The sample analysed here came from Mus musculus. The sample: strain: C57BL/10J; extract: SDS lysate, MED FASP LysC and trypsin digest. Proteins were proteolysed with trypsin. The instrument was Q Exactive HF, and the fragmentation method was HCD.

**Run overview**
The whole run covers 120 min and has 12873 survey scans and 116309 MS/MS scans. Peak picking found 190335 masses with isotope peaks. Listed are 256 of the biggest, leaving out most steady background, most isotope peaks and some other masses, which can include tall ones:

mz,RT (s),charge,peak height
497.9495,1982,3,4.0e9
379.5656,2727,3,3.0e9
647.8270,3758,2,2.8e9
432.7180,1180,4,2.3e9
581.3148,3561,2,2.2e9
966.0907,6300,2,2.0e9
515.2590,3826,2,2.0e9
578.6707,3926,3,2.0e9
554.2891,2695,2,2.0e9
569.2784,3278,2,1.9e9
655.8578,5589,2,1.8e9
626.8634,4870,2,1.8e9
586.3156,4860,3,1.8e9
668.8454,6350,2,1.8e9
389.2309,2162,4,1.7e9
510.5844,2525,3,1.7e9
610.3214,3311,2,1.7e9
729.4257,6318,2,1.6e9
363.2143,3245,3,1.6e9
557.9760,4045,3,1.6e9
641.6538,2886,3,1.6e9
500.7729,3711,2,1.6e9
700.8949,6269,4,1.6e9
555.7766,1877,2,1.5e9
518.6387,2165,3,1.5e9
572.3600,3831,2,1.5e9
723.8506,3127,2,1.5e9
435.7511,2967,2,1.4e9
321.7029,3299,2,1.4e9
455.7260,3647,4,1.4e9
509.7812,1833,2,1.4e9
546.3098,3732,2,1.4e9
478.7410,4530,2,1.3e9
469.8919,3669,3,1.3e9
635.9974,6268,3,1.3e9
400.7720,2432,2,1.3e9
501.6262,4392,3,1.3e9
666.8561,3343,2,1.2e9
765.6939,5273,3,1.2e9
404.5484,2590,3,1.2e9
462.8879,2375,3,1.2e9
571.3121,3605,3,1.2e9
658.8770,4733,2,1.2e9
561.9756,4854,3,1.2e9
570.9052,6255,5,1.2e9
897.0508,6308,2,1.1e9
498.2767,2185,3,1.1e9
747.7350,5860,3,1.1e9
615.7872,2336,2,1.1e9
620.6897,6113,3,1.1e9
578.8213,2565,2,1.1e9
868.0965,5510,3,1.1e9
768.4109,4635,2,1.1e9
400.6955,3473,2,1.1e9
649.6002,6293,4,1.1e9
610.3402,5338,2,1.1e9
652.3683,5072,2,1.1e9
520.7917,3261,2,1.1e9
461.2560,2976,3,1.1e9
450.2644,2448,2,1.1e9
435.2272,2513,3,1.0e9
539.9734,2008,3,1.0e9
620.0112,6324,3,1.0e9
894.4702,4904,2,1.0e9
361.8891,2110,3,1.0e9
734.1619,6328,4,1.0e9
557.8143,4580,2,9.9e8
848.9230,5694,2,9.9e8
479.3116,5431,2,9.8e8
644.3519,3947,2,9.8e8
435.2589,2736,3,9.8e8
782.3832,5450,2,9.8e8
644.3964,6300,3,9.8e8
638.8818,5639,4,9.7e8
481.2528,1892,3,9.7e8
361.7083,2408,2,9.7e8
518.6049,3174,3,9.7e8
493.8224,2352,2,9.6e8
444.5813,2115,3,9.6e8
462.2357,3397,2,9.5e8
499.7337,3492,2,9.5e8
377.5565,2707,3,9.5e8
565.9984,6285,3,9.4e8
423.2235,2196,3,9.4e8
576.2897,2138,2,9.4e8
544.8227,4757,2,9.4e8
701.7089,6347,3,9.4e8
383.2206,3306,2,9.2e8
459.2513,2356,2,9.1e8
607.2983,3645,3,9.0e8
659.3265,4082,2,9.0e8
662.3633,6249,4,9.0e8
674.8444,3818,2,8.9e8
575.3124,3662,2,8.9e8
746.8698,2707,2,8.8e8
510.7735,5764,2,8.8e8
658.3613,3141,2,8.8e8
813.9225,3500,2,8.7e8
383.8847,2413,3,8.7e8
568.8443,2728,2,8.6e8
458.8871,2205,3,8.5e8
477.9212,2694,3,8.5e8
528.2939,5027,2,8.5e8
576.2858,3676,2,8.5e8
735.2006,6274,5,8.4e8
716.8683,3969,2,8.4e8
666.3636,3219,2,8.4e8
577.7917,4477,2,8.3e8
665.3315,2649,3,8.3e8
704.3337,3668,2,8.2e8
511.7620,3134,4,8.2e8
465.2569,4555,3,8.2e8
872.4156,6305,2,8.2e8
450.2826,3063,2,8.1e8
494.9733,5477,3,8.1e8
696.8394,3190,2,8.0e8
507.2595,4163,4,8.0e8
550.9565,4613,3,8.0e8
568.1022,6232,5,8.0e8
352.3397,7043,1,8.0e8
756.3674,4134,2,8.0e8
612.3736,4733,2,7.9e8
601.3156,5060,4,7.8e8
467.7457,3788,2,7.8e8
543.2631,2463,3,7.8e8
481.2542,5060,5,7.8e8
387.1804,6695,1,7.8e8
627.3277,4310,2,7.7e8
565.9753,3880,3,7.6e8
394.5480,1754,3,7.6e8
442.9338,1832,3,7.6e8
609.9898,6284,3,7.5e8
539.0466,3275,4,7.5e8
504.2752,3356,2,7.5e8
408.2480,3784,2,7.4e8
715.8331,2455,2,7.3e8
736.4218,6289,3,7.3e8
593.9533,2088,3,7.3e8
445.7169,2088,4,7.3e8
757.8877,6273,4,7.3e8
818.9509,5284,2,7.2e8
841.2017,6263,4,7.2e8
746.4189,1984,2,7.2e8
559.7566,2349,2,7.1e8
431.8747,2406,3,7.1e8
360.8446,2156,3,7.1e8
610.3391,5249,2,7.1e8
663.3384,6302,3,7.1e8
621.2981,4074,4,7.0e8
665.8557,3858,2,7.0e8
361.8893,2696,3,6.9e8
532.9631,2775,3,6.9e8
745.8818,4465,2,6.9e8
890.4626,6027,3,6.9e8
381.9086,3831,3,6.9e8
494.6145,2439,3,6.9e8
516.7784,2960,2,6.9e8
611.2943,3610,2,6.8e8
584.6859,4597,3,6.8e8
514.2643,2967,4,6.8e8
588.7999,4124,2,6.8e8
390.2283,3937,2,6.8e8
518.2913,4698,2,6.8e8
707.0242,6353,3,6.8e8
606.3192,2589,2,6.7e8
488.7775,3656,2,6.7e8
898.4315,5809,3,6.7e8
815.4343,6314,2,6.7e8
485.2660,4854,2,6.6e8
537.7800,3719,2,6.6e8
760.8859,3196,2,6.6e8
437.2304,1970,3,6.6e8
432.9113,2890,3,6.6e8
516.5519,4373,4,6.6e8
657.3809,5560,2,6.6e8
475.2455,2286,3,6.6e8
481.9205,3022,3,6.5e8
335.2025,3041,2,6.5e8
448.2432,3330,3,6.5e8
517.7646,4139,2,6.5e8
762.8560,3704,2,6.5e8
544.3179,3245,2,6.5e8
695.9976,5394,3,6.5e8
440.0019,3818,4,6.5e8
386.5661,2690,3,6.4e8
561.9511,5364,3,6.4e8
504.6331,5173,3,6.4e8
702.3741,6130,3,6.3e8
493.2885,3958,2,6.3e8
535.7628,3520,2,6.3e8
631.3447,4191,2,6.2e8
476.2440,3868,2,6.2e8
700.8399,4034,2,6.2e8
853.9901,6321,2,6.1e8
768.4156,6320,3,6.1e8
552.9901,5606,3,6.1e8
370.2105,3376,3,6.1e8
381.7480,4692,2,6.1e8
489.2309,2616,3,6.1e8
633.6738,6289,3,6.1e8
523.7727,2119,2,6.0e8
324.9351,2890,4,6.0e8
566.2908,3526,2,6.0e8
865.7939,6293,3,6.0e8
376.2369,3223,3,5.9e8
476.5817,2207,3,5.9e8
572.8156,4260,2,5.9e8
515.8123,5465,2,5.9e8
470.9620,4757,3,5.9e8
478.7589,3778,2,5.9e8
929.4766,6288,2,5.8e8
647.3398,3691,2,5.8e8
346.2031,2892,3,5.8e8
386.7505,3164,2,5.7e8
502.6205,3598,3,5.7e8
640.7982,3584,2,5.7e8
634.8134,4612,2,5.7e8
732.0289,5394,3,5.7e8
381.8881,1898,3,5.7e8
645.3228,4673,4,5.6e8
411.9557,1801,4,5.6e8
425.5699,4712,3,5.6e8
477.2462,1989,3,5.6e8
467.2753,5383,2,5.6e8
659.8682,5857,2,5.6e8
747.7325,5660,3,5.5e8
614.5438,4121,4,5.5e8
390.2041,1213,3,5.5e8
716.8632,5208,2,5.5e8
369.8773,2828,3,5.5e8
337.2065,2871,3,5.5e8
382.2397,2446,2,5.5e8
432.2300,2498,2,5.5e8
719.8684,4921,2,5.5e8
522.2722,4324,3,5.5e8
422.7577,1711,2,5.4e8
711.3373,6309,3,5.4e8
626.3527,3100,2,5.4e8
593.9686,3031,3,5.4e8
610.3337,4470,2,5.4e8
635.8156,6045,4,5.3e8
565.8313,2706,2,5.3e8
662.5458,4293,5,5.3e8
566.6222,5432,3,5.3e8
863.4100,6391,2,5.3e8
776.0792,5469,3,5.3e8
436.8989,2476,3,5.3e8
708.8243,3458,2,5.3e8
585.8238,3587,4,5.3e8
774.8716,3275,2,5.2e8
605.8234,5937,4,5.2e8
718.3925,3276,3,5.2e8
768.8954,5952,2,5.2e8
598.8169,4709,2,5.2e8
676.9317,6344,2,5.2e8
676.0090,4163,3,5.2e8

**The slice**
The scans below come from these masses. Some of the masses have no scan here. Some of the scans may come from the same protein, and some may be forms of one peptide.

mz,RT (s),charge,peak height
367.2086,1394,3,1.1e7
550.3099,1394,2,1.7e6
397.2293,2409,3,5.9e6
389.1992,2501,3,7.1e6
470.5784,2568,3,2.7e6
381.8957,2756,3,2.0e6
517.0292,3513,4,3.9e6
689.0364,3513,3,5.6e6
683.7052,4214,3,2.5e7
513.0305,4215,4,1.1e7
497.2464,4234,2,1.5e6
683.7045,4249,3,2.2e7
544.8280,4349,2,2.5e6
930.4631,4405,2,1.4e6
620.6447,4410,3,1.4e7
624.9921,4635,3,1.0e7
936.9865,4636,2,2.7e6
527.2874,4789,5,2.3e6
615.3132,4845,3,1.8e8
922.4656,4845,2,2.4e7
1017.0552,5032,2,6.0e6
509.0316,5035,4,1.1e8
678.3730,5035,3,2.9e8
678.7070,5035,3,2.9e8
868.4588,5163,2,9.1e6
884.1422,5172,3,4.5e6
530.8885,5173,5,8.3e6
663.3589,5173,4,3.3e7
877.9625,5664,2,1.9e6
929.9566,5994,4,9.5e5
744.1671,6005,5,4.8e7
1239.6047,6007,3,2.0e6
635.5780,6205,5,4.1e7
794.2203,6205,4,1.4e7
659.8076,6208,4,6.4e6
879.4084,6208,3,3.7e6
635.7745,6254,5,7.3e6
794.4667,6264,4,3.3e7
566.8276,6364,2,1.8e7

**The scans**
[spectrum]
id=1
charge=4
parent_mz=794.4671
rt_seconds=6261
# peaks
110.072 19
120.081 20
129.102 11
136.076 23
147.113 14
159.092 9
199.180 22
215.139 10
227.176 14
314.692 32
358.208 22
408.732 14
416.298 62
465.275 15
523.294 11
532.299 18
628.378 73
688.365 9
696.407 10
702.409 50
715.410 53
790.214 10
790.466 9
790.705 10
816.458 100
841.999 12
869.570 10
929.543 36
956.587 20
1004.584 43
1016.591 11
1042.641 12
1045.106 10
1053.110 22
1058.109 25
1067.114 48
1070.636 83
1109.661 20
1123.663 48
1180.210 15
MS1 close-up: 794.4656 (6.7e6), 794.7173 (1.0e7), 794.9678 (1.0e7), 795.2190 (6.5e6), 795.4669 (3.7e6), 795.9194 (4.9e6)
ID: ILIRPLYSNPPLN[Deamidated]GARIAATILTSPDLRK (fairly confident)
From: Aspartate aminotransferase, mitochondrial (Got2, P05202)
Explained peaks: 129.102 -> y_1-H2O, 136.076 -> Y immonium, 147.113 -> y_1, 199.180 -> a_2, 215.139 -> int(TI), 227.176 -> b_2, 314.692 -> y_5++, 358.208 -> y_6++, 408.732 -> y_7++, 416.298 -> y_3, 465.275 -> y_8++, 628.378 -> y_5, 702.409 -> y_20+++, 715.410 -> y_6, 790.214 -> precursor-NH3++++, 790.466 -> precursor-NH3++++ isotope, 816.458 -> y_7, 841.999 -> y_16++, 869.570 -> b_7, 929.543 -> y_8, 956.587 -> b_8, 1004.584 -> y_19++, 1016.591 -> b_19++, 1042.641 -> a_9, 1053.110 -> y_20++, 1058.109 -> b_20-H2O++, 1067.114 -> b_20++, 1070.636 -> b_9, 1123.663 -> b_21++

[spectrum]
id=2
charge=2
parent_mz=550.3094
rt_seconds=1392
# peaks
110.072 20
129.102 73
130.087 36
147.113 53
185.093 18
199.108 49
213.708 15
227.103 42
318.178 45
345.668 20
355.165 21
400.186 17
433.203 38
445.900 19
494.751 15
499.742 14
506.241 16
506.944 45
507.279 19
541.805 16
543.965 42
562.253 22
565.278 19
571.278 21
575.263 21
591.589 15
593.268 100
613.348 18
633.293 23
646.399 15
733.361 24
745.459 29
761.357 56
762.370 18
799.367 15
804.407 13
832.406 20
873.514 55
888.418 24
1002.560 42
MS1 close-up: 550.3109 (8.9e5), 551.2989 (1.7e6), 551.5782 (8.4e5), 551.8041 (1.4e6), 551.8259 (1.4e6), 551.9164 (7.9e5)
ID: PEQVERLTK (confident)
From: Aspartate aminotransferase, mitochondrial (Got2, P05202)
Explained peaks: 129.102 -> y_1-H2O, 130.087 -> y_1-NH3, 147.113 -> y_1, 199.108 -> a_2, 227.103 -> b_2, 355.165 -> b_3, 541.805 -> precursor-NH3++, 646.399 -> y_5, 745.459 -> y_6, 873.514 -> y_7, 1002.560 -> y_8

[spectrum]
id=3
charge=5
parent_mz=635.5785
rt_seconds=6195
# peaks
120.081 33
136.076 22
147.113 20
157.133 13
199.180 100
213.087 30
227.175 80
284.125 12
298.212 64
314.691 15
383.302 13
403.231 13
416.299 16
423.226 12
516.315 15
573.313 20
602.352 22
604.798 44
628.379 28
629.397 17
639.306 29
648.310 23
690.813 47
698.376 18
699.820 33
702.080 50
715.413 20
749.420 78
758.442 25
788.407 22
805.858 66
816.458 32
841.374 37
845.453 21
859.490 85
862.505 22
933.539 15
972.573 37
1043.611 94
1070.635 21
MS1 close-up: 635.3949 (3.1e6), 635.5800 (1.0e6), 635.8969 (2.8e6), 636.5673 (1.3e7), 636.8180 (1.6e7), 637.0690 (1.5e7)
Relative to scan 1, the neutral mass is about 0.98 Da lighter. Shared peaks include scan 1's b_2, b_9, y_1, y_3, y_5, y_5++, y_6 and y_7. Moved by the same mass, divided by the ion's charge: scan 1's y_20+++ to 702.080.
ID: ILIRPLYSNPPLNGARIAATILTSPDLRK (fairly confident)
From: Aspartate aminotransferase, mitochondrial (Got2, P05202)
Explained peaks: 136.076 -> Y immonium, 147.113 -> y_1, 199.180 -> a_2, 227.175 -> b_2, 314.691 -> y_5++, 416.299 -> y_3, 628.379 -> y_5, 702.080 -> y_20+++, 715.413 -> y_6, 816.458 -> y_7, 1043.611 -> y_20-H2O++, 1070.635 -> b_9
Apparently also in the isolation window: LLAITELLQQK, charge 2, m/z 635.39; its peaks: 298.212 -> b_3, 403.231 -> y_3, 516.315 -> y_4, 629.397 -> y_5, 758.442 -> y_6, 859.490 -> y_7, 972.573 -> y_8

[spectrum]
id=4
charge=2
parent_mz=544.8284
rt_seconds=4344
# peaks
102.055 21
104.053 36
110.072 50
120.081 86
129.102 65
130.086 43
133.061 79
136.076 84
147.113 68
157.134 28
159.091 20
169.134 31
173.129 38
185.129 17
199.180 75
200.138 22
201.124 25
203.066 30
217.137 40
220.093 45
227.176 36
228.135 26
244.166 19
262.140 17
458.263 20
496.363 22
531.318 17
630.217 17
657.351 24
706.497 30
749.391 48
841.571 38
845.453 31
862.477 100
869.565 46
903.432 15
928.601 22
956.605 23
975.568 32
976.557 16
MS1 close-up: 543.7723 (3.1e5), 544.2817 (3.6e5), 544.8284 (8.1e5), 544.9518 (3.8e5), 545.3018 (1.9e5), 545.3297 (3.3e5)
Relative to scan 1, the neutral mass is about 2086.20 Da lighter. The peaks in common include that scan's b_2, b_7 and b_8.
ID: ILIRPLYSN (confident)
From: Aspartate aminotransferase, mitochondrial (Got2, P05202)
Explained peaks: 133.061 -> y_1, 136.076 -> Y immonium, 199.180 -> a_2, 203.066 -> y_2-NH3, 220.093 -> y_2, 227.176 -> b_2, 496.363 -> b_4, 706.497 -> b_6, 749.391 -> y_6, 841.571 -> a_7, 845.453 -> y_7-NH3, 862.477 -> y_7, 869.565 -> b_7, 928.601 -> a_8, 956.605 -> b_8, 975.568 -> y_8

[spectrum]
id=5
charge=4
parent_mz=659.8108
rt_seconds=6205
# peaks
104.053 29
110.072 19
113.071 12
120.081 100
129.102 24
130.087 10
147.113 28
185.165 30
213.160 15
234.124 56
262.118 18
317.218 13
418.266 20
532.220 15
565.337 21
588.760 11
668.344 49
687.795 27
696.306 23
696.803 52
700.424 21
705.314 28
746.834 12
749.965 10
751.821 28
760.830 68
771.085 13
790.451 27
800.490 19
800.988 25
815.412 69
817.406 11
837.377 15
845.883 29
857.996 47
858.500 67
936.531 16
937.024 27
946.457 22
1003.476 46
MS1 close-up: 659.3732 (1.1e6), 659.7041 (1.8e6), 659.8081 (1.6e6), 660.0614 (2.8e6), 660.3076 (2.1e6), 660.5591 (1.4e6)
ID: EGSSHNWQHITDQIGMFCFTGLK (confident)
From: Aspartate aminotransferase, mitochondrial (Got2, P05202)
Explained peaks: 104.053 -> M immonium, 110.072 -> H immonium, 120.081 -> F immonium, 129.102 -> y_1-H2O, 130.087 -> y_1-NH3, 147.113 -> y_1, 317.218 -> y_3, 418.266 -> y_4, 532.220 -> b_9++, 565.337 -> y_5, 588.760 -> b_10++, 668.344 -> y_6, 687.795 -> b_12-H2O++, 696.803 -> b_12++, 751.821 -> b_13-H2O++, 760.830 -> b_13++, 815.412 -> y_7, 837.377 -> b_15-NH3++, 845.883 -> b_15++, 946.457 -> y_8, 1003.476 -> y_9

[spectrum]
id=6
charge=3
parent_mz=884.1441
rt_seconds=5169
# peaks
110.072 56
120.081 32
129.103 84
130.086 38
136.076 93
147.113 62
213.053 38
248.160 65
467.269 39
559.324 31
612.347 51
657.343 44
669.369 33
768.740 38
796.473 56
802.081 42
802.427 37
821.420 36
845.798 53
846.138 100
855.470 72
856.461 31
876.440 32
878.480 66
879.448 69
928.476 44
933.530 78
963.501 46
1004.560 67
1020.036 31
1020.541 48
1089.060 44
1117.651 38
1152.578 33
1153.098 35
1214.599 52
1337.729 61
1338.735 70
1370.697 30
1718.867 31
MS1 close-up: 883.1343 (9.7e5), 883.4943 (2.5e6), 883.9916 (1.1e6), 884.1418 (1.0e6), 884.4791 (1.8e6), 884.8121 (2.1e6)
ID: DGRISVAGVTSGNVGYLAHAIHQVTK (confident)
From: Aspartate aminotransferase, mitochondrial (Got2, P05202)
Explained peaks: 110.072 -> H immonium, 129.103 -> y_1-H2O, 130.086 -> y_1-NH3, 136.076 -> Y immonium, 147.113 -> y_1, 248.160 -> y_2, 467.269 -> y_8++, 559.324 -> y_10++, 612.347 -> y_5, 657.343 -> b_14++, 669.369 -> y_12++, 796.473 -> y_7, 845.798 -> y_25+++, 846.138 -> y_25+++ isotope, 855.470 -> b_9, 878.480 -> precursor-NH3+++, 933.530 -> y_8, 963.501 -> b_20++, 1004.560 -> y_9, 1020.036 -> b_21++, 1020.541 -> b_21++ isotope, 1117.651 -> y_10, 1152.578 -> b_23++, 1153.098 -> y_23-NH3++, 1214.599 -> b_13, 1337.729 -> y_12, 1338.735 -> y_12 isotope, 1370.697 -> b_15

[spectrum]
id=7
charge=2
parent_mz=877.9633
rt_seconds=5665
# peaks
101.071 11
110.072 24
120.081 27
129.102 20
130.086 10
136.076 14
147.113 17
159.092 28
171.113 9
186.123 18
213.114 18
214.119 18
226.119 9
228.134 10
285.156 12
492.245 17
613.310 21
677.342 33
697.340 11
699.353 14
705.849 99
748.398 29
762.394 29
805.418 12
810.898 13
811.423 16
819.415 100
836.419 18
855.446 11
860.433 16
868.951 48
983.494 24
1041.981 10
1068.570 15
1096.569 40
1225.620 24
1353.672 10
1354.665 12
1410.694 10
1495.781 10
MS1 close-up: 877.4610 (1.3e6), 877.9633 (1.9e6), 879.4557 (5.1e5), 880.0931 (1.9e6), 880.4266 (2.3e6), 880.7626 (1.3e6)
ID: DAWAVRHFIEQGINV (fairly confident)
From: Aspartate aminotransferase, mitochondrial (Got2, P05202)
Explained peaks: 101.071 -> Q immonium, 110.072 -> H immonium, 120.081 -> F immonium, 159.092 -> W immonium, 171.113 -> int(AV), 214.119 -> y_2-H2O, 228.134 -> int(IN), 285.156 -> int(GIN), 492.245 -> b_8++, 613.310 -> b_10++, 677.342 -> b_11++, 697.340 -> b_12-NH3++, 699.353 -> b_6, 705.849 -> b_12++, 762.394 -> b_13++, 810.898 -> b_14-NH3++, 819.415 -> b_14++, 836.419 -> b_7, 868.951 -> precursor-H2O++, 983.494 -> b_8, 1068.570 -> a_9, 1096.569 -> b_9, 1225.620 -> b_10, 1353.672 -> b_11, 1354.665 -> b_11 isotope, 1410.694 -> b_12

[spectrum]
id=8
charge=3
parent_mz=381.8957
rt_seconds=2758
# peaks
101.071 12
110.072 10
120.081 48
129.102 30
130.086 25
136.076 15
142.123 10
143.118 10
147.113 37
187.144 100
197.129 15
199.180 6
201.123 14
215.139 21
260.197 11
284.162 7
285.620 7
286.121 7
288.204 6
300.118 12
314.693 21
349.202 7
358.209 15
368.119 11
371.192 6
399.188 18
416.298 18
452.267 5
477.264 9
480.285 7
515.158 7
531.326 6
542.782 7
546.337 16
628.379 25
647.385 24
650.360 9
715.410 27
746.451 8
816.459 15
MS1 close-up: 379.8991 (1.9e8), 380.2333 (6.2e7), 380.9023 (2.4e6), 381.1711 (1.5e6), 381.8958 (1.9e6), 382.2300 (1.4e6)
Relative to scan 3, this peptide measures about 2030.19 Da lighter. The peaks in common include that scan's y_1, y_3, y_5, y_5++, y_6 and y_7.
ID: TILTSPDLRK (confident)
From: Aspartate aminotransferase, mitochondrial (Got2, P05202)
Explained peaks: 129.102 -> y_1-H2O, 130.086 -> y_1-NH3, 147.113 -> y_1, 187.144 -> a_2, 197.129 -> b_2-H2O, 215.139 -> b_2, 300.118 -> int(SPD), 314.693 -> y_5++, 349.202 -> y_6-H2O++, 358.209 -> y_6++, 416.298 -> y_3, 531.326 -> y_4, 628.379 -> y_5, 715.410 -> y_6, 816.459 -> y_7

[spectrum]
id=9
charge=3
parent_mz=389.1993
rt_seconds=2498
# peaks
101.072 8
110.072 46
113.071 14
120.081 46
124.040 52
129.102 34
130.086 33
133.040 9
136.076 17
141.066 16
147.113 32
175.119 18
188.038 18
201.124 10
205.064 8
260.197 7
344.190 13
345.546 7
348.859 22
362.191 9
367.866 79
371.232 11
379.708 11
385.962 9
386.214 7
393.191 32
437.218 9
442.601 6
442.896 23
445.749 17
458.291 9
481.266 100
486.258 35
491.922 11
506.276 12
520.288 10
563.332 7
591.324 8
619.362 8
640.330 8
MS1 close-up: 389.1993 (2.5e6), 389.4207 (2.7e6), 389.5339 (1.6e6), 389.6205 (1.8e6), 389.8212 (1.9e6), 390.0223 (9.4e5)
ID: GM[Oxidation]ADRIISMR (confident)
From: Aspartate aminotransferase, mitochondrial (Got2, P05202)
Explained peaks: 141.066 -> b_2-CH4SO, 175.119 -> y_1, 205.064 -> b_2, 367.866 -> precursor-CH4SO+++, 393.191 -> y_3, 445.749 -> y_7++, 481.266 -> y_8++, 506.276 -> y_4, 619.362 -> y_5

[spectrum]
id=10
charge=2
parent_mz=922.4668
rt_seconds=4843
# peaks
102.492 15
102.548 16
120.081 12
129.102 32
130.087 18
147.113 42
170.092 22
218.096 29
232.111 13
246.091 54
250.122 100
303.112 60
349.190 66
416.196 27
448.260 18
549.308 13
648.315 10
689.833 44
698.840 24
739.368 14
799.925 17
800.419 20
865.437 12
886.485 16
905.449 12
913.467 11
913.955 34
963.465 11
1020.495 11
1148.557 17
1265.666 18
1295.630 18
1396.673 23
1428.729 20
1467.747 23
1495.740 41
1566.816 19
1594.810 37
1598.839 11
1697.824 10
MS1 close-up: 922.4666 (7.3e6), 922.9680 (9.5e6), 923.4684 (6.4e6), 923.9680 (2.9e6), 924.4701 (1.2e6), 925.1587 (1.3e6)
ID: NMGLYGERVGAFTVVCK (confident)
From: Aspartate aminotransferase, mitochondrial (Got2, P05202)
Explained peaks: 120.081 -> F immonium, 129.102 -> y_1-H2O, 130.087 -> y_1-NH3, 147.113 -> y_1, 218.096 -> a_2, 232.111 -> y_2-H2O, 246.091 -> b_2, 250.122 -> y_2, 303.112 -> b_3, 349.190 -> y_3, 416.196 -> b_4, 448.260 -> y_4, 549.308 -> y_5, 648.315 -> b_12++, 689.833 -> b_13-H2O++, 698.840 -> b_13++, 739.368 -> b_14-H2O++, 799.925 -> y_15++, 800.419 -> y_15++ isotope, 865.437 -> y_16++, 913.467 -> precursor-H2O++, 913.955 -> precursor-NH3++, 1020.495 -> b_9, 1148.557 -> b_11, 1265.666 -> y_12, 1295.630 -> b_12, 1396.673 -> b_13, 1428.729 -> y_13, 1467.747 -> a_14, 1495.740 -> b_14, 1566.816 -> a_15, 1594.810 -> b_15, 1598.839 -> y_15, 1697.824 -> b_16

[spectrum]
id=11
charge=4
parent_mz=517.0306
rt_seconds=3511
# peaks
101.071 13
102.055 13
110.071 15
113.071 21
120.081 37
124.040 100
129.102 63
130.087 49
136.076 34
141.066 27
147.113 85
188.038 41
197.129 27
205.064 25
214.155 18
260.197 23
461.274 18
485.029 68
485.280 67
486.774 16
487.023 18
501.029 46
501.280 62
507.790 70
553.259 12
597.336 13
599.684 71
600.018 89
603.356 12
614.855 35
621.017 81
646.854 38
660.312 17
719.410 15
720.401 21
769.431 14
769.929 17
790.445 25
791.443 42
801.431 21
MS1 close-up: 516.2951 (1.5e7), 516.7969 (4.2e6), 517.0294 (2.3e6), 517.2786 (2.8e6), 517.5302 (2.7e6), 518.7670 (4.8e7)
ID: GM[Oxidation]ADRIISM[Oxidation]RTQLVSNLK (fairly confident)
From: Aspartate aminotransferase, mitochondrial (Got2, P05202)
Explained peaks: 101.071 -> Q immonium, 129.102 -> y_1-H2O, 130.087 -> y_1-NH3, 141.066 -> b_2-CH4SO, 147.113 -> y_1, 205.064 -> b_2, 260.197 -> y_2, 461.274 -> y_4, 501.029 -> precursor-CH4SO++++, 501.280 -> precursor-CH4SO++++ isotope, 597.336 -> y_15+++, 614.855 -> y_11-CH4SO++, 621.017 -> y_16+++, 646.854 -> y_11++, 660.312 -> b_6

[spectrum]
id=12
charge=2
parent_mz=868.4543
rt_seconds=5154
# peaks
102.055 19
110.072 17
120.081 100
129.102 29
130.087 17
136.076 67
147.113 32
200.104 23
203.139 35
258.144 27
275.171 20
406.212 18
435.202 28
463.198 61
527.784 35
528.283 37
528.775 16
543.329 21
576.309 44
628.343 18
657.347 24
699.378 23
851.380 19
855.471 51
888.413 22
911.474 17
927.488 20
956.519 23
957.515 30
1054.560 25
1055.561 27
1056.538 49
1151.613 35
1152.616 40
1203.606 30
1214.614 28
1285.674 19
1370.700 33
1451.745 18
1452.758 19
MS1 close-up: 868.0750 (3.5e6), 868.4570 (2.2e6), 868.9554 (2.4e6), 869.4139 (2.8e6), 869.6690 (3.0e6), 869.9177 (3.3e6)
Relative to scan 6, the neutral mass is about 914.52 Da lighter. The peaks in common include scan 6's b_9, b_13, b_14++ and b_15. Moved by the same mass: scan 6's y_10 to 203.139 (y_2 here).
ID: DGRISVAGVTSGNVGYLA (fairly confident)
From: Aspartate aminotransferase, mitochondrial (Got2, P05202)
Explained peaks: 136.076 -> Y immonium, 203.139 -> y_2, 258.144 -> int(SVA), 628.343 -> b_6, 657.347 -> b_14++, 699.378 -> b_7, 855.471 -> b_9, 956.519 -> b_10, 1214.614 -> b_13, 1370.700 -> b_15

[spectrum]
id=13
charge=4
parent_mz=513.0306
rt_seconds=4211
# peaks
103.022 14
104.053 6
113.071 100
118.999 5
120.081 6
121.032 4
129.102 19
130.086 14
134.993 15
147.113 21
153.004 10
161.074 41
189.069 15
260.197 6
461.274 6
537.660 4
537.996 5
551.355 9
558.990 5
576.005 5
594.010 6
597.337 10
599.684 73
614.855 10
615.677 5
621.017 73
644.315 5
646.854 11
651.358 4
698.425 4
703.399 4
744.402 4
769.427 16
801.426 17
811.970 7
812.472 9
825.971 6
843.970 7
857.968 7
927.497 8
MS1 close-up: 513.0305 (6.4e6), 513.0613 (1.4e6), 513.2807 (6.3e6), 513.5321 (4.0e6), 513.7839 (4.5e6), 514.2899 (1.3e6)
Compared with scan 11, this peptide measures about 16.00 Da lighter. Shared peaks include that scan's y_1, y_2, y_4, y_11++, y_15+++ and y_16+++. Shifted by that mass: scan 11's b_2 to 189.069, b_6 to 644.315.
ID: GMADRIISM[Oxidation]RTQLVSNLK (fairly confident)
From: Aspartate aminotransferase, mitochondrial (Got2, P05202)
Explained peaks: 104.053 -> M immonium, 129.102 -> y_1-H2O, 130.086 -> y_1-NH3, 147.113 -> y_1, 161.074 -> a_2, 189.069 -> b_2, 260.197 -> y_2, 461.274 -> y_4, 558.990 -> y_14+++, 597.337 -> y_15+++, 614.855 -> y_11-CH4SO++, 621.017 -> y_16+++, 644.315 -> b_6, 646.854 -> y_11++, 703.399 -> y_12++

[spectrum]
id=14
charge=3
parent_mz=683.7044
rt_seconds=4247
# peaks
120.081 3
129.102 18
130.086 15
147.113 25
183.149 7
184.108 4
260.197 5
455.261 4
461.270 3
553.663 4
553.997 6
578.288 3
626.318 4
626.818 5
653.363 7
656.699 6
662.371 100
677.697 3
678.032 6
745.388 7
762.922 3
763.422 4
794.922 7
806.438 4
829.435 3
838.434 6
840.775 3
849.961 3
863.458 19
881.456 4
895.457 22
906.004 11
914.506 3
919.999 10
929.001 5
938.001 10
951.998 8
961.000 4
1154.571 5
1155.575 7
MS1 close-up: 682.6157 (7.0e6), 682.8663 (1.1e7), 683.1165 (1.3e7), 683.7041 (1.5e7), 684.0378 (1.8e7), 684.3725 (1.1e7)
The same neutral mass as scan 13, in a different charge state. Shared peaks include scan 13's y_1, y_2 and y_4.
ID: GMADRIISM[Oxidation]RTQLVSNLK (tentative) or GM[Oxidation]ADRIISMRTQLVSNLK (tentative)
Positional isomers that this scan does not fully resolve.
From: Aspartate aminotransferase, mitochondrial (Got2, P05202)
Explained peaks (first sequence): 129.102 -> y_1-H2O, 130.086 -> y_1-NH3, 147.113 -> y_1, 260.197 -> y_2, 461.270 -> y_4, 662.371 -> precursor-CH4SO+++, 677.697 -> precursor-H2O+++, 678.032 -> precursor-NH3+++, 745.388 -> b_13++, 794.922 -> b_14++, 829.435 -> b_15-H2O++, 838.434 -> b_15++, 895.457 -> b_16++, 951.998 -> b_17++

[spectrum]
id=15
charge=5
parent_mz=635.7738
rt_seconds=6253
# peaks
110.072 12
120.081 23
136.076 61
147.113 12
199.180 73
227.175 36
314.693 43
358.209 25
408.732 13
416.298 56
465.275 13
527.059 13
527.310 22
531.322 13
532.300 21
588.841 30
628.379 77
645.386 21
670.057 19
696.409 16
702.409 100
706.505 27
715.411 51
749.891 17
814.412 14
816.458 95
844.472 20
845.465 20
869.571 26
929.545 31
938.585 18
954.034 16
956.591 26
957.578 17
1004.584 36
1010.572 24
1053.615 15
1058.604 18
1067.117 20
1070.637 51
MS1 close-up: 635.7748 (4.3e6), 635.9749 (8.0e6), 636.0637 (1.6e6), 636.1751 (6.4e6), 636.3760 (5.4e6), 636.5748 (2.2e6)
Same neutral mass as scan 1, in a different charge state and at about the same time. Recurring here: that scan's y_6, y_6++, y_7, y_7++, y_8, y_8++, y_19++ and y_20+++.
ID: ILIRPLYSNPPLN[Deamidated]GARIAATILTSPDLRK (leaning)
From: Aspartate aminotransferase, mitochondrial (Got2, P05202), if the peptide is right
Explained peaks: 136.076 -> Y immonium, 147.113 -> y_1, 199.180 -> a_2, 227.175 -> b_2, 314.693 -> y_5++, 358.209 -> y_6++, 408.732 -> y_7++, 416.298 -> y_3, 465.275 -> y_8++, 527.310 -> b_9-NH3++, 531.322 -> y_4, 628.379 -> y_5, 670.057 -> y_19+++, 702.409 -> y_20+++, 715.411 -> y_6, 816.458 -> y_7, 929.545 -> y_8, 938.585 -> b_8-H2O, 956.591 -> b_8, 1004.584 -> y_19++, 1053.615 -> b_9-NH3, 1058.604 -> b_20-NH3++, 1067.117 -> b_20++, 1070.637 -> b_9

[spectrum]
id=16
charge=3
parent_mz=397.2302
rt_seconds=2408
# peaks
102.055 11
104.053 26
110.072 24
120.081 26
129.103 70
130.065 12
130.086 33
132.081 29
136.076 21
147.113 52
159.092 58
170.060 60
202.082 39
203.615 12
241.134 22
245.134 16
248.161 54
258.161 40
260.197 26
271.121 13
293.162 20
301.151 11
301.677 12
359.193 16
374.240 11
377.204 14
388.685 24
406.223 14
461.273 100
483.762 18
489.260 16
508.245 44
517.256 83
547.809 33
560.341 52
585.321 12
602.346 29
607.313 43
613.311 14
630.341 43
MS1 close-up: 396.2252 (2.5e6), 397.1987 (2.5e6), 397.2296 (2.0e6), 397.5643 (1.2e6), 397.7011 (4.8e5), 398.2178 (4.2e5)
Compared with scan 13, this peptide measures about 859.42 Da lighter. Recurring here: that scan's y_1, y_2 and y_4.
ID: MRTQLVSNLK (confident)
From: Aspartate aminotransferase, mitochondrial (Got2, P05202)
Explained peaks: 104.053 -> M immonium, 129.103 -> y_1-H2O, 130.086 -> y_1-NH3, 147.113 -> y_1, 260.197 -> y_2, 271.121 -> b_2-NH3, 301.151 -> int(VSN), 374.240 -> y_3, 461.273 -> y_4, 489.260 -> a_4, 517.256 -> b_4, 560.341 -> y_5, 602.346 -> a_5, 613.311 -> b_5-NH3, 630.341 -> b_5

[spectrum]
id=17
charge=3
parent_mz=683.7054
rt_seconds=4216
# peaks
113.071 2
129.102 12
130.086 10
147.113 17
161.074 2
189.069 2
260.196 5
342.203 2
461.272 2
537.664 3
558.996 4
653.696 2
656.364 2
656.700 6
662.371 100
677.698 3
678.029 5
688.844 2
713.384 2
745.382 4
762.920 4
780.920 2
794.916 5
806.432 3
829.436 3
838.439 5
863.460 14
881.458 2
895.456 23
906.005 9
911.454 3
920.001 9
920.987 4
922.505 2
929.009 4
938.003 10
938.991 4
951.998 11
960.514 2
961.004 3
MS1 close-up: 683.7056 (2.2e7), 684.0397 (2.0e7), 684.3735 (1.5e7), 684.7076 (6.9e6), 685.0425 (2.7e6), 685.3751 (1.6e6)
Same neutral mass as scan 13, at another charge and at about the same time. The peaks in common include that scan's b_2, y_1, y_2 and y_4.
ID: GMADRIISM[Oxidation]RTQLVSNLK (fairly confident) or GM[Oxidation]ADRIISMRTQLVSNLK (doubtful)
Positional isomers that this scan does not fully resolve.
From: Aspartate aminotransferase, mitochondrial (Got2, P05202)
Explained peaks (first sequence): 129.102 -> y_1-H2O, 130.086 -> y_1-NH3, 147.113 -> y_1, 161.074 -> a_2, 189.069 -> b_2, 260.196 -> y_2, 461.272 -> y_4, 662.371 -> precursor-CH4SO+++, 677.698 -> precursor-H2O+++, 678.029 -> precursor-NH3+++, 688.844 -> b_12++, 745.382 -> b_13++, 794.916 -> b_14++, 829.436 -> b_15-H2O++, 838.439 -> b_15++, 895.456 -> b_16++, 922.505 -> y_16-NH3++, 951.998 -> b_17++

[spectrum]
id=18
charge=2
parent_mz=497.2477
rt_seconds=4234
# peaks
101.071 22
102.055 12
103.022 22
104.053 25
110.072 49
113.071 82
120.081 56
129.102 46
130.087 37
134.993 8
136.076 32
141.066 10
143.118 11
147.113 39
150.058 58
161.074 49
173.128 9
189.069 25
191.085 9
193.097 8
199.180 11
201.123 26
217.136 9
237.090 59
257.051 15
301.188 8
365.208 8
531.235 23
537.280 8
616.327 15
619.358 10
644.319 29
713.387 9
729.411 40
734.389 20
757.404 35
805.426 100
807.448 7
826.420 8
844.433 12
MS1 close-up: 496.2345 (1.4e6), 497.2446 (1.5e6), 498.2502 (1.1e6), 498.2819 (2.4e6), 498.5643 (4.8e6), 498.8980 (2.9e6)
ID: GMADRIISM (confident)
From: Aspartate aminotransferase, mitochondrial (Got2, P05202)
Explained peaks: 104.053 -> M immonium, 150.058 -> y_1, 161.074 -> a_2, 173.128 -> int(IS-CO), 189.069 -> b_2, 201.123 -> int(IS), 237.090 -> y_2, 531.235 -> b_5, 616.327 -> a_6, 619.358 -> y_5, 644.319 -> b_6, 729.411 -> a_7, 734.389 -> y_6, 757.404 -> b_7, 805.426 -> y_7, 826.420 -> b_8-H2O, 844.433 -> b_8

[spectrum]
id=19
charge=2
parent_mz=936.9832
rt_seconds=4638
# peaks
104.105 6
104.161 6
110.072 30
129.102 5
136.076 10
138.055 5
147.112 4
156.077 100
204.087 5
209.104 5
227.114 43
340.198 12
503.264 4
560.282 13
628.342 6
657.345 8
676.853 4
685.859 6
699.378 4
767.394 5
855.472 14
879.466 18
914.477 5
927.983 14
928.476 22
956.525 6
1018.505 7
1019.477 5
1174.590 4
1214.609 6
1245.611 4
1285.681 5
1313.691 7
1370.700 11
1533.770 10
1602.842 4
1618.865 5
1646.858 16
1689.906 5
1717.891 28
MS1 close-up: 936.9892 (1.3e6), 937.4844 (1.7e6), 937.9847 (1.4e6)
Relative to scan 12, the neutral mass is about 137.06 Da heavier. Recurring here: that scan's b_6, b_7, b_9, b_10, b_13, b_14++ and b_15. Shifted by that mass: scan 12's y_2 to 340.198 (y_3 here).
ID: DGRISVAGVTSGNVGYLAH (confident)
From: Aspartate aminotransferase, mitochondrial (Got2, P05202)
Explained peaks: 110.072 -> H immonium, 136.076 -> Y immonium, 156.077 -> y_1, 209.104 -> y_2-H2O, 227.114 -> y_2, 340.198 -> y_3, 503.264 -> y_4, 560.282 -> y_5, 628.342 -> b_6, 657.345 -> b_14++, 676.853 -> b_15-H2O++, 685.859 -> b_15++, 699.378 -> b_7, 767.394 -> b_16++, 855.472 -> b_9, 879.466 -> y_18++, 927.983 -> precursor-H2O++, 928.476 -> precursor-NH3++, 956.525 -> b_10, 1018.505 -> y_10, 1174.590 -> y_12, 1214.609 -> b_13, 1245.611 -> y_13, 1285.681 -> a_14, 1313.691 -> b_14, 1370.700 -> b_15, 1533.770 -> b_16, 1618.865 -> a_17, 1646.858 -> b_17, 1717.891 -> b_18

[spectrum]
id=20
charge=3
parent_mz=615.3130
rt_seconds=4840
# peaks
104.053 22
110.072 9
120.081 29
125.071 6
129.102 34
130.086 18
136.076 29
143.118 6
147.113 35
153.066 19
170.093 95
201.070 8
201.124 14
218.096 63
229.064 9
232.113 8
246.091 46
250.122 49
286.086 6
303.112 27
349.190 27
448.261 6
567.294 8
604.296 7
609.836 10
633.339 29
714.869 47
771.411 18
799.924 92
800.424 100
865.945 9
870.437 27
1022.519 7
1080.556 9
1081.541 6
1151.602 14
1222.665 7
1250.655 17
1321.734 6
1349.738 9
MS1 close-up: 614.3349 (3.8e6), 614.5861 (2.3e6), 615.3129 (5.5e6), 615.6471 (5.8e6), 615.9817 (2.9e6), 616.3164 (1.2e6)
The same neutral mass as scan 10, in a different charge state and at about the same time. Shared peaks include that scan's b_2, b_3, y_1, y_2, y_3, y_4 and y_15++.
ID: NMGLYGERVGAFTVVCK (confident)
From: Aspartate aminotransferase, mitochondrial (Got2, P05202)
Explained peaks: 104.053 -> M immonium, 120.081 -> F immonium, 129.102 -> y_1-H2O, 130.086 -> y_1-NH3, 136.076 -> Y immonium, 147.113 -> y_1, 201.124 -> int(TV), 218.096 -> a_2, 229.064 -> b_2-NH3, 232.113 -> y_2-H2O, 246.091 -> b_2, 250.122 -> y_2, 286.086 -> b_3-NH3, 303.112 -> b_3, 349.190 -> y_3, 448.261 -> y_4, 633.339 -> y_12++, 714.869 -> y_13++, 771.411 -> y_14++, 799.924 -> y_15++, 800.424 -> y_15++ isotope

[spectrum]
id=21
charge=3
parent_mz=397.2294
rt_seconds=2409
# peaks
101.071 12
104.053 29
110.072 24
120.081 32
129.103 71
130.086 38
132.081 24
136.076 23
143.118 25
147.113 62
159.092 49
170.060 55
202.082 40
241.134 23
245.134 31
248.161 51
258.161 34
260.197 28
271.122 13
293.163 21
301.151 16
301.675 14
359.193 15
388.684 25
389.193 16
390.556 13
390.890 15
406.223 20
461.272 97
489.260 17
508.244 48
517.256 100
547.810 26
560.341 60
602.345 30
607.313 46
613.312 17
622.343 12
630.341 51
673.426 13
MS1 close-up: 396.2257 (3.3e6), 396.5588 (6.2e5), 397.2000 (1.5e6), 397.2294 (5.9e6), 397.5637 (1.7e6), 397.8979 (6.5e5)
The same precursor as scan 16 and at about the same time. Recurring here: that scan's b_4, b_5, y_1, y_2, y_4 and y_5.
ID: MRTQLVSNLK (confident)
From: Aspartate aminotransferase, mitochondrial (Got2, P05202)
Explained peaks: 101.071 -> Q immonium, 104.053 -> M immonium, 129.103 -> y_1-H2O, 130.086 -> y_1-NH3, 147.113 -> y_1, 260.197 -> y_2, 271.122 -> b_2-NH3, 301.151 -> int(VSN), 389.193 -> b_3, 461.272 -> y_4, 489.260 -> a_4, 517.256 -> b_4, 560.341 -> y_5, 602.345 -> a_5, 613.312 -> b_5-NH3, 630.341 -> b_5, 673.426 -> y_6

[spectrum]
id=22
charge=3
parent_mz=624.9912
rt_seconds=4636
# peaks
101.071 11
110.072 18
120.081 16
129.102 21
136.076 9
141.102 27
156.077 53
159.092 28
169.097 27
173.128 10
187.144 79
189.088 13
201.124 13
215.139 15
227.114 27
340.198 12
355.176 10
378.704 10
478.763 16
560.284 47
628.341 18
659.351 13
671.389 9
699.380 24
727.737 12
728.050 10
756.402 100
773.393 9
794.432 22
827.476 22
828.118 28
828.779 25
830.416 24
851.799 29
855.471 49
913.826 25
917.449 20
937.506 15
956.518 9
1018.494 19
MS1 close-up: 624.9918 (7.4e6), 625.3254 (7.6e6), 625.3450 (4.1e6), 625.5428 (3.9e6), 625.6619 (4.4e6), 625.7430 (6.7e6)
The same neutral mass as scan 19, at another charge and at about the same time. Shared peaks include scan 19's b_7, b_9, b_10, y_1, y_2, y_3, y_5 and y_10.
ID: DGRISVAGVTSGNVGYLAH (confident)
From: Aspartate aminotransferase, mitochondrial (Got2, P05202)
Explained peaks: 110.072 -> H immonium, 136.076 -> Y immonium, 156.077 -> y_1, 173.128 -> int(IS-CO), 189.088 -> int(TS), 201.124 -> int(IS), 227.114 -> y_2, 340.198 -> y_3, 378.704 -> b_8++, 478.763 -> b_10++, 560.284 -> y_5, 628.341 -> b_6, 659.351 -> y_6, 671.389 -> a_7, 699.380 -> b_7, 756.402 -> b_8, 773.393 -> y_7, 827.476 -> a_9, 830.416 -> y_8, 855.471 -> b_9, 917.449 -> y_9, 956.518 -> b_10, 1018.494 -> y_10

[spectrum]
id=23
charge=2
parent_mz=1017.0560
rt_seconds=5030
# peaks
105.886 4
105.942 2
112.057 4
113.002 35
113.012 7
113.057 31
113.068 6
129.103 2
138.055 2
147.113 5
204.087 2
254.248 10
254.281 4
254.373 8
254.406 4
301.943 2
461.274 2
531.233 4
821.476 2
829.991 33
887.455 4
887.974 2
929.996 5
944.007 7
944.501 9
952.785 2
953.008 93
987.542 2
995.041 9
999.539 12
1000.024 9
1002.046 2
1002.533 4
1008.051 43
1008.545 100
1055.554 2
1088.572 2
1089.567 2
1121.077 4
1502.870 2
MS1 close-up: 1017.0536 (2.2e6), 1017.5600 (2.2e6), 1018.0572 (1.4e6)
Against scan 17, this peptide measures about 16.00 Da lighter. The peaks in common include scan 17's y_1 and y_4. Moved by the same mass, divided by the ion's charge: that scan's b_16++ to 887.455, b_17++ to 944.007.
ID: GMADRIISMRTQLVSNLK (fairly confident)
From: Aspartate aminotransferase, mitochondrial (Got2, P05202)
Explained peaks: 129.103 -> y_1-H2O, 147.113 -> y_1, 461.274 -> y_4, 531.233 -> b_5, 821.476 -> y_14-NH3++, 829.991 -> y_14++, 887.455 -> b_16++, 944.007 -> b_17++, 944.501 -> b_17++ isotope, 1008.051 -> precursor-H2O++, 1008.545 -> precursor-NH3++, 1502.870 -> y_13

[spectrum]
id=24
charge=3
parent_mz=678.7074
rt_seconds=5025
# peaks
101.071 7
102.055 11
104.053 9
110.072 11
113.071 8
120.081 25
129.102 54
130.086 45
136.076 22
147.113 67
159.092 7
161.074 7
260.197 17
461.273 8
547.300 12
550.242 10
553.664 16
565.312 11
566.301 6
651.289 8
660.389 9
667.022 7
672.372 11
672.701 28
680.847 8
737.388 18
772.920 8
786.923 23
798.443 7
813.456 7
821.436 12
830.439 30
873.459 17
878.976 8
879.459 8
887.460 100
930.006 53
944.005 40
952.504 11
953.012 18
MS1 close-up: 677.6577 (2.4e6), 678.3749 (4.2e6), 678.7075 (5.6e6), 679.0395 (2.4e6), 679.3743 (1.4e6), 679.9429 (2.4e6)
ID: GMADRIISMRTQLVSNLK at M+1 (fairly confident)
From: Aspartate aminotransferase, mitochondrial (Got2, P05202)
Explained peaks: 101.071 -> Q immonium, 104.053 -> M immonium, 129.102 -> y_1-H2O, 130.086 -> y_1-NH3, 147.113 -> y_1, 161.074 -> a_2, 260.197 -> y_2, 461.273 -> y_4, 672.372 -> precursor-H2O+++, 672.701 -> precursor-NH3+++, 680.847 -> b_12++, 737.388 -> b_13++, 786.923 -> b_14++, 821.436 -> b_15-H2O++, 830.439 -> b_15++, 887.460 -> b_16++, 944.005 -> b_17++

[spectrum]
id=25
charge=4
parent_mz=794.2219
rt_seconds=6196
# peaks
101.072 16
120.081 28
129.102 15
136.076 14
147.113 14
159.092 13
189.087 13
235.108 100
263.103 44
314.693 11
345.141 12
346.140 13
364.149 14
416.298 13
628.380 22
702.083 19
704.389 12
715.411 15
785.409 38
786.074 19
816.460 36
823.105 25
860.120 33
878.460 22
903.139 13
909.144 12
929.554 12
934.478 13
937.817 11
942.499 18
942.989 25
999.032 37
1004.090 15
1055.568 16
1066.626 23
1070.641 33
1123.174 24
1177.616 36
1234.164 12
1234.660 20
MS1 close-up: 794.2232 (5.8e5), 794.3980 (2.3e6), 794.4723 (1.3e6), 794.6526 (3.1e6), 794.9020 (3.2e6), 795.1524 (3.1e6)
The same neutral mass as scan 3, in a different charge state and at about the same time. The peaks in common include that scan's b_9, y_1, y_3, y_5, y_5++, y_6, y_7 and y_20+++.
ID: ILIRPLYSNPPLNGARIAATILTSPDLRK (fairly confident)
From: Aspartate aminotransferase, mitochondrial (Got2, P05202)
Explained peaks: 129.102 -> y_1-H2O, 136.076 -> Y immonium, 147.113 -> y_1, 314.693 -> y_5++, 416.298 -> y_3, 628.380 -> y_5, 702.083 -> y_20+++, 715.411 -> y_6, 816.460 -> y_7, 929.554 -> y_8, 1004.090 -> y_19++, 1066.626 -> b_20++, 1070.641 -> b_9, 1123.174 -> b_21++

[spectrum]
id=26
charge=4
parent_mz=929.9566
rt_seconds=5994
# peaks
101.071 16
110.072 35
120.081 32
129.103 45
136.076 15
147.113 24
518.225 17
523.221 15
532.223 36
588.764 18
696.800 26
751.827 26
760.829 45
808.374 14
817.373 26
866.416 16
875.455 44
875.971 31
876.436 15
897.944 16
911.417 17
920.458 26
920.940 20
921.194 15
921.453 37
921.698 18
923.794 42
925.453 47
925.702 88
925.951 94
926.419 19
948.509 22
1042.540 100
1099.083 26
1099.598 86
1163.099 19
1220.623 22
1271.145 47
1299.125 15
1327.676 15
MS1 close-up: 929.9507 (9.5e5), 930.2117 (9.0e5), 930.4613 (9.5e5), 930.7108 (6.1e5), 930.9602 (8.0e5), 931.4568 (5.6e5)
Compared with scan 5, the neutral mass is about 1080.58 Da heavier. Recurring here: scan 5's b_9++, b_10++, b_12++, b_13++ and y_1.
ID: EGSSHNWQHITDQIGMFCFTGLKPEQVERLTK (fairly confident)
From: Aspartate aminotransferase, mitochondrial (Got2, P05202)
Explained peaks: 101.071 -> Q immonium, 110.072 -> H immonium, 120.081 -> F immonium, 129.103 -> y_1-H2O, 147.113 -> y_1, 523.221 -> b_9-H2O++, 532.223 -> b_9++, 588.764 -> b_10++, 696.800 -> b_12++, 751.827 -> b_13-H2O++, 760.829 -> b_13++, 808.374 -> b_14-H2O++, 817.373 -> b_14++, 925.453 -> precursor-H2O++++, 925.702 -> precursor-NH3++++, 925.951 -> precursor-NH3++++ isotope, 948.509 -> y_16++, 1042.540 -> y_18++, 1099.083 -> y_19++, 1163.099 -> y_20++, 1220.623 -> y_21++, 1271.145 -> y_22++, 1327.676 -> y_23++

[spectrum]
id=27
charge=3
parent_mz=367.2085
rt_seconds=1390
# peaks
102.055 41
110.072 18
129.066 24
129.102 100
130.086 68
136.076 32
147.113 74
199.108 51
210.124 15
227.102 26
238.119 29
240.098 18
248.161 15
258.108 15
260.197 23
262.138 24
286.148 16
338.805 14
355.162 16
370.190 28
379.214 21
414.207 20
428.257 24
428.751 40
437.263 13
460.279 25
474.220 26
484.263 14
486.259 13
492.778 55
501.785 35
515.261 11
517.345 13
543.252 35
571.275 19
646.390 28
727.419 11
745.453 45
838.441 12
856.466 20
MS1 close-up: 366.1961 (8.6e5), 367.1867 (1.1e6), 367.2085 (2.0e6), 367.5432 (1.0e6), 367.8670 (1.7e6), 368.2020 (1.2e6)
Same neutral mass as scan 2, in a different charge state and at about the same time. Recurring here: scan 2's b_2, b_3, y_1, y_5 and y_6.
ID: PEQVERLTK (confident)
From: Aspartate aminotransferase, mitochondrial (Got2, P05202)
Explained peaks: 102.055 -> E immonium, 129.102 -> y_1-H2O, 130.086 -> y_1-NH3, 147.113 -> y_1, 199.108 -> a_2, 227.102 -> b_2, 240.098 -> int(EQ-H2O), 248.161 -> y_2, 258.108 -> int(EQ), 355.162 -> b_3, 370.190 -> b_6++, 428.257 -> y_7-H2O++, 428.751 -> y_7-NH3++, 437.263 -> y_7++, 492.778 -> y_8-H2O++, 501.785 -> y_8++, 517.345 -> y_4, 646.390 -> y_5, 745.453 -> y_6

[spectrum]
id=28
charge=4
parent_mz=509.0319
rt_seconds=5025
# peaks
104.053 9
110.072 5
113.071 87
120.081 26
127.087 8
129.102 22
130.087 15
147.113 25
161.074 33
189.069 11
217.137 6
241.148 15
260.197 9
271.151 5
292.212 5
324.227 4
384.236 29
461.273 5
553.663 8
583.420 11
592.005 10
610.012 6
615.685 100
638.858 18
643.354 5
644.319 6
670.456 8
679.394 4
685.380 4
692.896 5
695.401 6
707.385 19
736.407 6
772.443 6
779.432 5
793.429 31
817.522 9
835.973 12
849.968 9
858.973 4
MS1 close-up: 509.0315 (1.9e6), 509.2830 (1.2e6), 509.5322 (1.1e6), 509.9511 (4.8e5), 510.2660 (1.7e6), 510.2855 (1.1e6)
Compared with scan 13, this peptide measures about 15.99 Da lighter. Shared peaks include scan 13's b_2, b_6, y_1, y_2 and y_4. Moved by the same mass, divided by the ion's charge: scan 13's y_11++ to 638.858, y_12++ to 695.401, y_14+++ to 553.663, y_15+++ to 592.005, y_16+++ to 615.685.
ID: GMADRIISMRTQLVSNLK (fairly confident)
From: Aspartate aminotransferase, mitochondrial (Got2, P05202)
Explained peaks: 104.053 -> M immonium, 129.102 -> y_1-H2O, 130.087 -> y_1-NH3, 147.113 -> y_1, 161.074 -> a_2, 189.069 -> b_2, 260.197 -> y_2, 461.273 -> y_4, 553.663 -> y_14+++, 592.005 -> y_15+++, 615.685 -> y_16+++, 638.858 -> y_11++, 644.319 -> b_6, 695.401 -> y_12++

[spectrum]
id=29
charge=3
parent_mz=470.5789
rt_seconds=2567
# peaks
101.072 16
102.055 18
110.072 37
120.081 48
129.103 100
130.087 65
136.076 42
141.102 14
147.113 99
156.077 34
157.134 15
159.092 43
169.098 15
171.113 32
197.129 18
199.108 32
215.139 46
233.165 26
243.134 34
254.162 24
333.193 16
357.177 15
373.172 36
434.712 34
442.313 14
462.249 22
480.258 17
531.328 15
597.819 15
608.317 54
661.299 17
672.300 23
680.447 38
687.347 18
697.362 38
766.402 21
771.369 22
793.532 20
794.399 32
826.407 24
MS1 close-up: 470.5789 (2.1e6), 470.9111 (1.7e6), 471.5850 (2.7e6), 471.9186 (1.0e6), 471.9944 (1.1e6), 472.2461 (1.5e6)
ID: PTGVDPRPEQWK (leaning)
From: Aspartate aminotransferase, mitochondrial (Got2, P05202), if the peptide is right
Explained peaks: 101.072 -> Q immonium, 102.055 -> E immonium, 129.103 -> y_1-H2O, 130.087 -> y_1-NH3, 147.113 -> y_1, 159.092 -> W immonium, 171.113 -> a_2, 199.108 -> b_2, 333.193 -> y_2, 373.172 -> int(TGVD), 462.249 -> y_7-NH3++, 480.258 -> int(PRPE), 608.317 -> int(PRPEQ), 687.347 -> y_5, 794.399 -> int(PRPEQW), 826.407 -> y_6-NH3

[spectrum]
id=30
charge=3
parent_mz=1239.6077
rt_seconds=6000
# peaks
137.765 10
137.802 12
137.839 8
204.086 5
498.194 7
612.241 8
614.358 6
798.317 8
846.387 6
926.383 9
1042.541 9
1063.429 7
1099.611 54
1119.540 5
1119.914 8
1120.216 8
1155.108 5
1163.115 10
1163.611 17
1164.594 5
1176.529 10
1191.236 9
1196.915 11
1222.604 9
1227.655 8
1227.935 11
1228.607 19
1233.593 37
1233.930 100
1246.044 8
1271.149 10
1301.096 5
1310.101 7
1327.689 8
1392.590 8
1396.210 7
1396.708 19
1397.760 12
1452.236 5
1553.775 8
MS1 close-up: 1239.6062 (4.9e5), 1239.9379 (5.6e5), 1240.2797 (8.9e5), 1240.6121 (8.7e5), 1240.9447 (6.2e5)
The same neutral mass as scan 26, in a different charge state and at about the same time. The peaks in common include that scan's y_18++, y_20++, y_22++ and y_23++.
ID: EGSSHNWQHITDQIGMFCFTGLKPEQVERLTK (fairly confident)
From: Aspartate aminotransferase, mitochondrial (Got2, P05202)
Explained peaks: 498.194 -> b_5, 612.241 -> b_6, 614.358 -> y_10++, 798.317 -> b_7, 926.383 -> b_8, 1042.541 -> y_18++, 1063.429 -> b_9, 1099.611 -> y_9, 1163.115 -> y_20++, 1163.611 -> y_20++ isotope, 1176.529 -> b_10, 1233.593 -> precursor-H2O+++, 1233.930 -> precursor-NH3+++, 1271.149 -> y_22++, 1301.096 -> b_23-NH3++, 1327.689 -> y_23++, 1392.590 -> b_12, 1396.210 -> y_24++, 1396.708 -> y_24++ isotope

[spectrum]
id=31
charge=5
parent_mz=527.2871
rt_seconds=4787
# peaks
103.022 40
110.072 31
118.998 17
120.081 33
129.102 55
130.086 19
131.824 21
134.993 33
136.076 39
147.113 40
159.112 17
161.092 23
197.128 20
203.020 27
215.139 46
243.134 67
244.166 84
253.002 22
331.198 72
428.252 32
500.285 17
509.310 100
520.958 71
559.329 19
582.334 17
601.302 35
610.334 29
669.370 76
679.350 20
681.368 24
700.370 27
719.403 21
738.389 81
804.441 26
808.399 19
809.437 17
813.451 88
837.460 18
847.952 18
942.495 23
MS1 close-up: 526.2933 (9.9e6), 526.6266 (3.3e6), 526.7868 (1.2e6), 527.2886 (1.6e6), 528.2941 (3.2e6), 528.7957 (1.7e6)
ID: D[Dehydrated]GRISVAGVTSGNVGYLAHAIHQVTK (doubtful) or DGRIS[Dehydrated]VAGVTSGNVGYLAHAIHQVTK (doubtful)
Positional isomers that this scan does not fully resolve.
From: Aspartate aminotransferase, mitochondrial (Got2, P05202), if the peptide is right
Explained peaks (first sequence): 110.072 -> H immonium, 129.102 -> y_1-H2O, 130.086 -> y_1-NH3, 136.076 -> Y immonium, 147.113 -> y_1, 559.329 -> y_10++, 582.334 -> a_6, 610.334 -> b_6, 669.370 -> y_12++, 681.368 -> b_7, 738.389 -> b_8, 804.441 -> y_15++, 837.460 -> b_9, 847.952 -> y_16++

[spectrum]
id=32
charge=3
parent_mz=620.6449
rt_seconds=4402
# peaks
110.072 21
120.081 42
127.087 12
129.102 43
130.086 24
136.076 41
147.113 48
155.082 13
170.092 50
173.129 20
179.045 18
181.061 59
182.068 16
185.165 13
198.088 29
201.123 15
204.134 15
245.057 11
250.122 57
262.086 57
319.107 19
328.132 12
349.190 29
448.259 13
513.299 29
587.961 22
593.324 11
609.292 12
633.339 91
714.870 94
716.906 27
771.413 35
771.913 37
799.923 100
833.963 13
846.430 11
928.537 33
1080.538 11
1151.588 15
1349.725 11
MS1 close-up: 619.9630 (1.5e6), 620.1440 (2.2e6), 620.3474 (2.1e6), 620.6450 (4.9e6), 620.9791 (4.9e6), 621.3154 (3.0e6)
Against scan 10, this peptide measures about 15.99 Da heavier. The peaks in common include scan 10's y_1, y_2, y_3, y_4 and y_15++. Moved by the same mass: scan 10's b_2 to 262.086, b_3 to 319.107.
ID: NM[Oxidation]GLYGERVGAFTVVCK (confident)
From: Aspartate aminotransferase, mitochondrial (Got2, P05202)
Explained peaks: 120.081 -> F immonium, 129.102 -> y_1-H2O, 130.086 -> y_1-NH3, 136.076 -> Y immonium, 147.113 -> y_1, 173.129 -> int(TV-CO), 198.088 -> b_2-CH4SO, 201.123 -> int(TV), 245.057 -> b_2-NH3, 250.122 -> y_2, 262.086 -> b_2, 319.107 -> b_3, 349.190 -> y_3, 448.259 -> y_4, 633.339 -> y_12++, 714.870 -> y_13++, 771.413 -> y_14++, 771.913 -> y_14++ isotope, 799.923 -> y_15++

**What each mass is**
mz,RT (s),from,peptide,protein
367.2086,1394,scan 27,PEQVERLTK,Got2
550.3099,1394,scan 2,PEQVERLTK,Got2
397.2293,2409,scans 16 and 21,MRTQLVSNLK,Got2
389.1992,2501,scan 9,GM[Oxidation]ADRIISMR,Got2
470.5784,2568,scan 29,PTGVDPRPEQWK (uncertain),"Got2, if the peptide is right"
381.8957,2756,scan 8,TILTSPDLRK,Got2
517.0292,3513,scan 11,GM[Oxidation]ADRIISM[Oxidation]RTQLVSNLK,Got2
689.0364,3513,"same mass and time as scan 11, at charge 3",GM[Oxidation]ADRIISM[Oxidation]RTQLVSNLK,Got2
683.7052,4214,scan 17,GMADRIISM[Oxidation]RTQLVSNLK (site uncertain),Got2
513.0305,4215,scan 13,GMADRIISM[Oxidation]RTQLVSNLK,Got2
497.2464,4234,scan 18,GMADRIISM,Got2
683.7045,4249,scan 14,GMADRIISM[Oxidation]RTQLVSNLK (site uncertain),Got2
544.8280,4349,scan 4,ILIRPLYSN,Got2
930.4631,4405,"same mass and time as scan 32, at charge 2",NM[Oxidation]GLYGERVGAFTVVCK,Got2
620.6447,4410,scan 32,NM[Oxidation]GLYGERVGAFTVVCK,Got2
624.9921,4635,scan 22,DGRISVAGVTSGNVGYLAH,Got2
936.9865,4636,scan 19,DGRISVAGVTSGNVGYLAH,Got2
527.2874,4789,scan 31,D[Dehydrated]GRISVAGVTSGNVGYLAHAIHQVTK (only a guess),"Got2, if the peptide is right"
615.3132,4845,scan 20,NMGLYGERVGAFTVVCK,Got2
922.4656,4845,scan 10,NMGLYGERVGAFTVVCK,Got2
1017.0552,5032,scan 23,GMADRIISMRTQLVSNLK,Got2
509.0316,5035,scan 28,GMADRIISMRTQLVSNLK,Got2
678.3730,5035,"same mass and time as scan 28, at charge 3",GMADRIISMRTQLVSNLK,Got2
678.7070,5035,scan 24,GMADRIISMRTQLVSNLK at M+1,Got2
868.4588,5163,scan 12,DGRISVAGVTSGNVGYLA,Got2
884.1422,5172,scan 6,DGRISVAGVTSGNVGYLAHAIHQVTK,Got2
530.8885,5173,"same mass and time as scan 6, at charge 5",DGRISVAGVTSGNVGYLAHAIHQVTK,Got2
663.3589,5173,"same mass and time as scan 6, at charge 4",DGRISVAGVTSGNVGYLAHAIHQVTK,Got2
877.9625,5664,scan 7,DAWAVRHFIEQGINV,Got2
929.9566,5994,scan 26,EGSSHNWQHITDQIGMFCFTGLKPEQVERLTK,Got2
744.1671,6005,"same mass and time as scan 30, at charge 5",EGSSHNWQHITDQIGMFCFTGLKPEQVERLTK,Got2
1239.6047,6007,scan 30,EGSSHNWQHITDQIGMFCFTGLKPEQVERLTK,Got2
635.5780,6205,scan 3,ILIRPLYSNPPLNGARIAATILTSPDLRK,Got2
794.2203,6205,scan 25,ILIRPLYSNPPLNGARIAATILTSPDLRK,Got2
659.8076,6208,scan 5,EGSSHNWQHITDQIGMFCFTGLK,Got2
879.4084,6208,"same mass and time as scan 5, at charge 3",EGSSHNWQHITDQIGMFCFTGLK,Got2
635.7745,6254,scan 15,ILIRPLYSNPPLN[Deamidated]GARIAATILTSPDLRK (uncertain),"Got2, if the peptide is right"
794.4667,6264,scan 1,ILIRPLYSNPPLN[Deamidated]GARIAATILTSPDLRK,Got2
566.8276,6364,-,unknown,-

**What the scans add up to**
- Scans 1, 2, 3, 4, 5, 6, 7, 8, 9, 10, 11, 12, 13, 14, 16, 17, 18, 19, 20, 21, 22, 23, 24, 25, 26, 27, 28, 30 and 32: 15 peptides of Aspartate aminotransferase, mitochondrial (Got2, P05202). These scans cover residues 257-271, 280-296, 310-338, 346-363, 365-396 and 405-430 of its 430 residues. Scans 15, 29 and 31 may belong here too.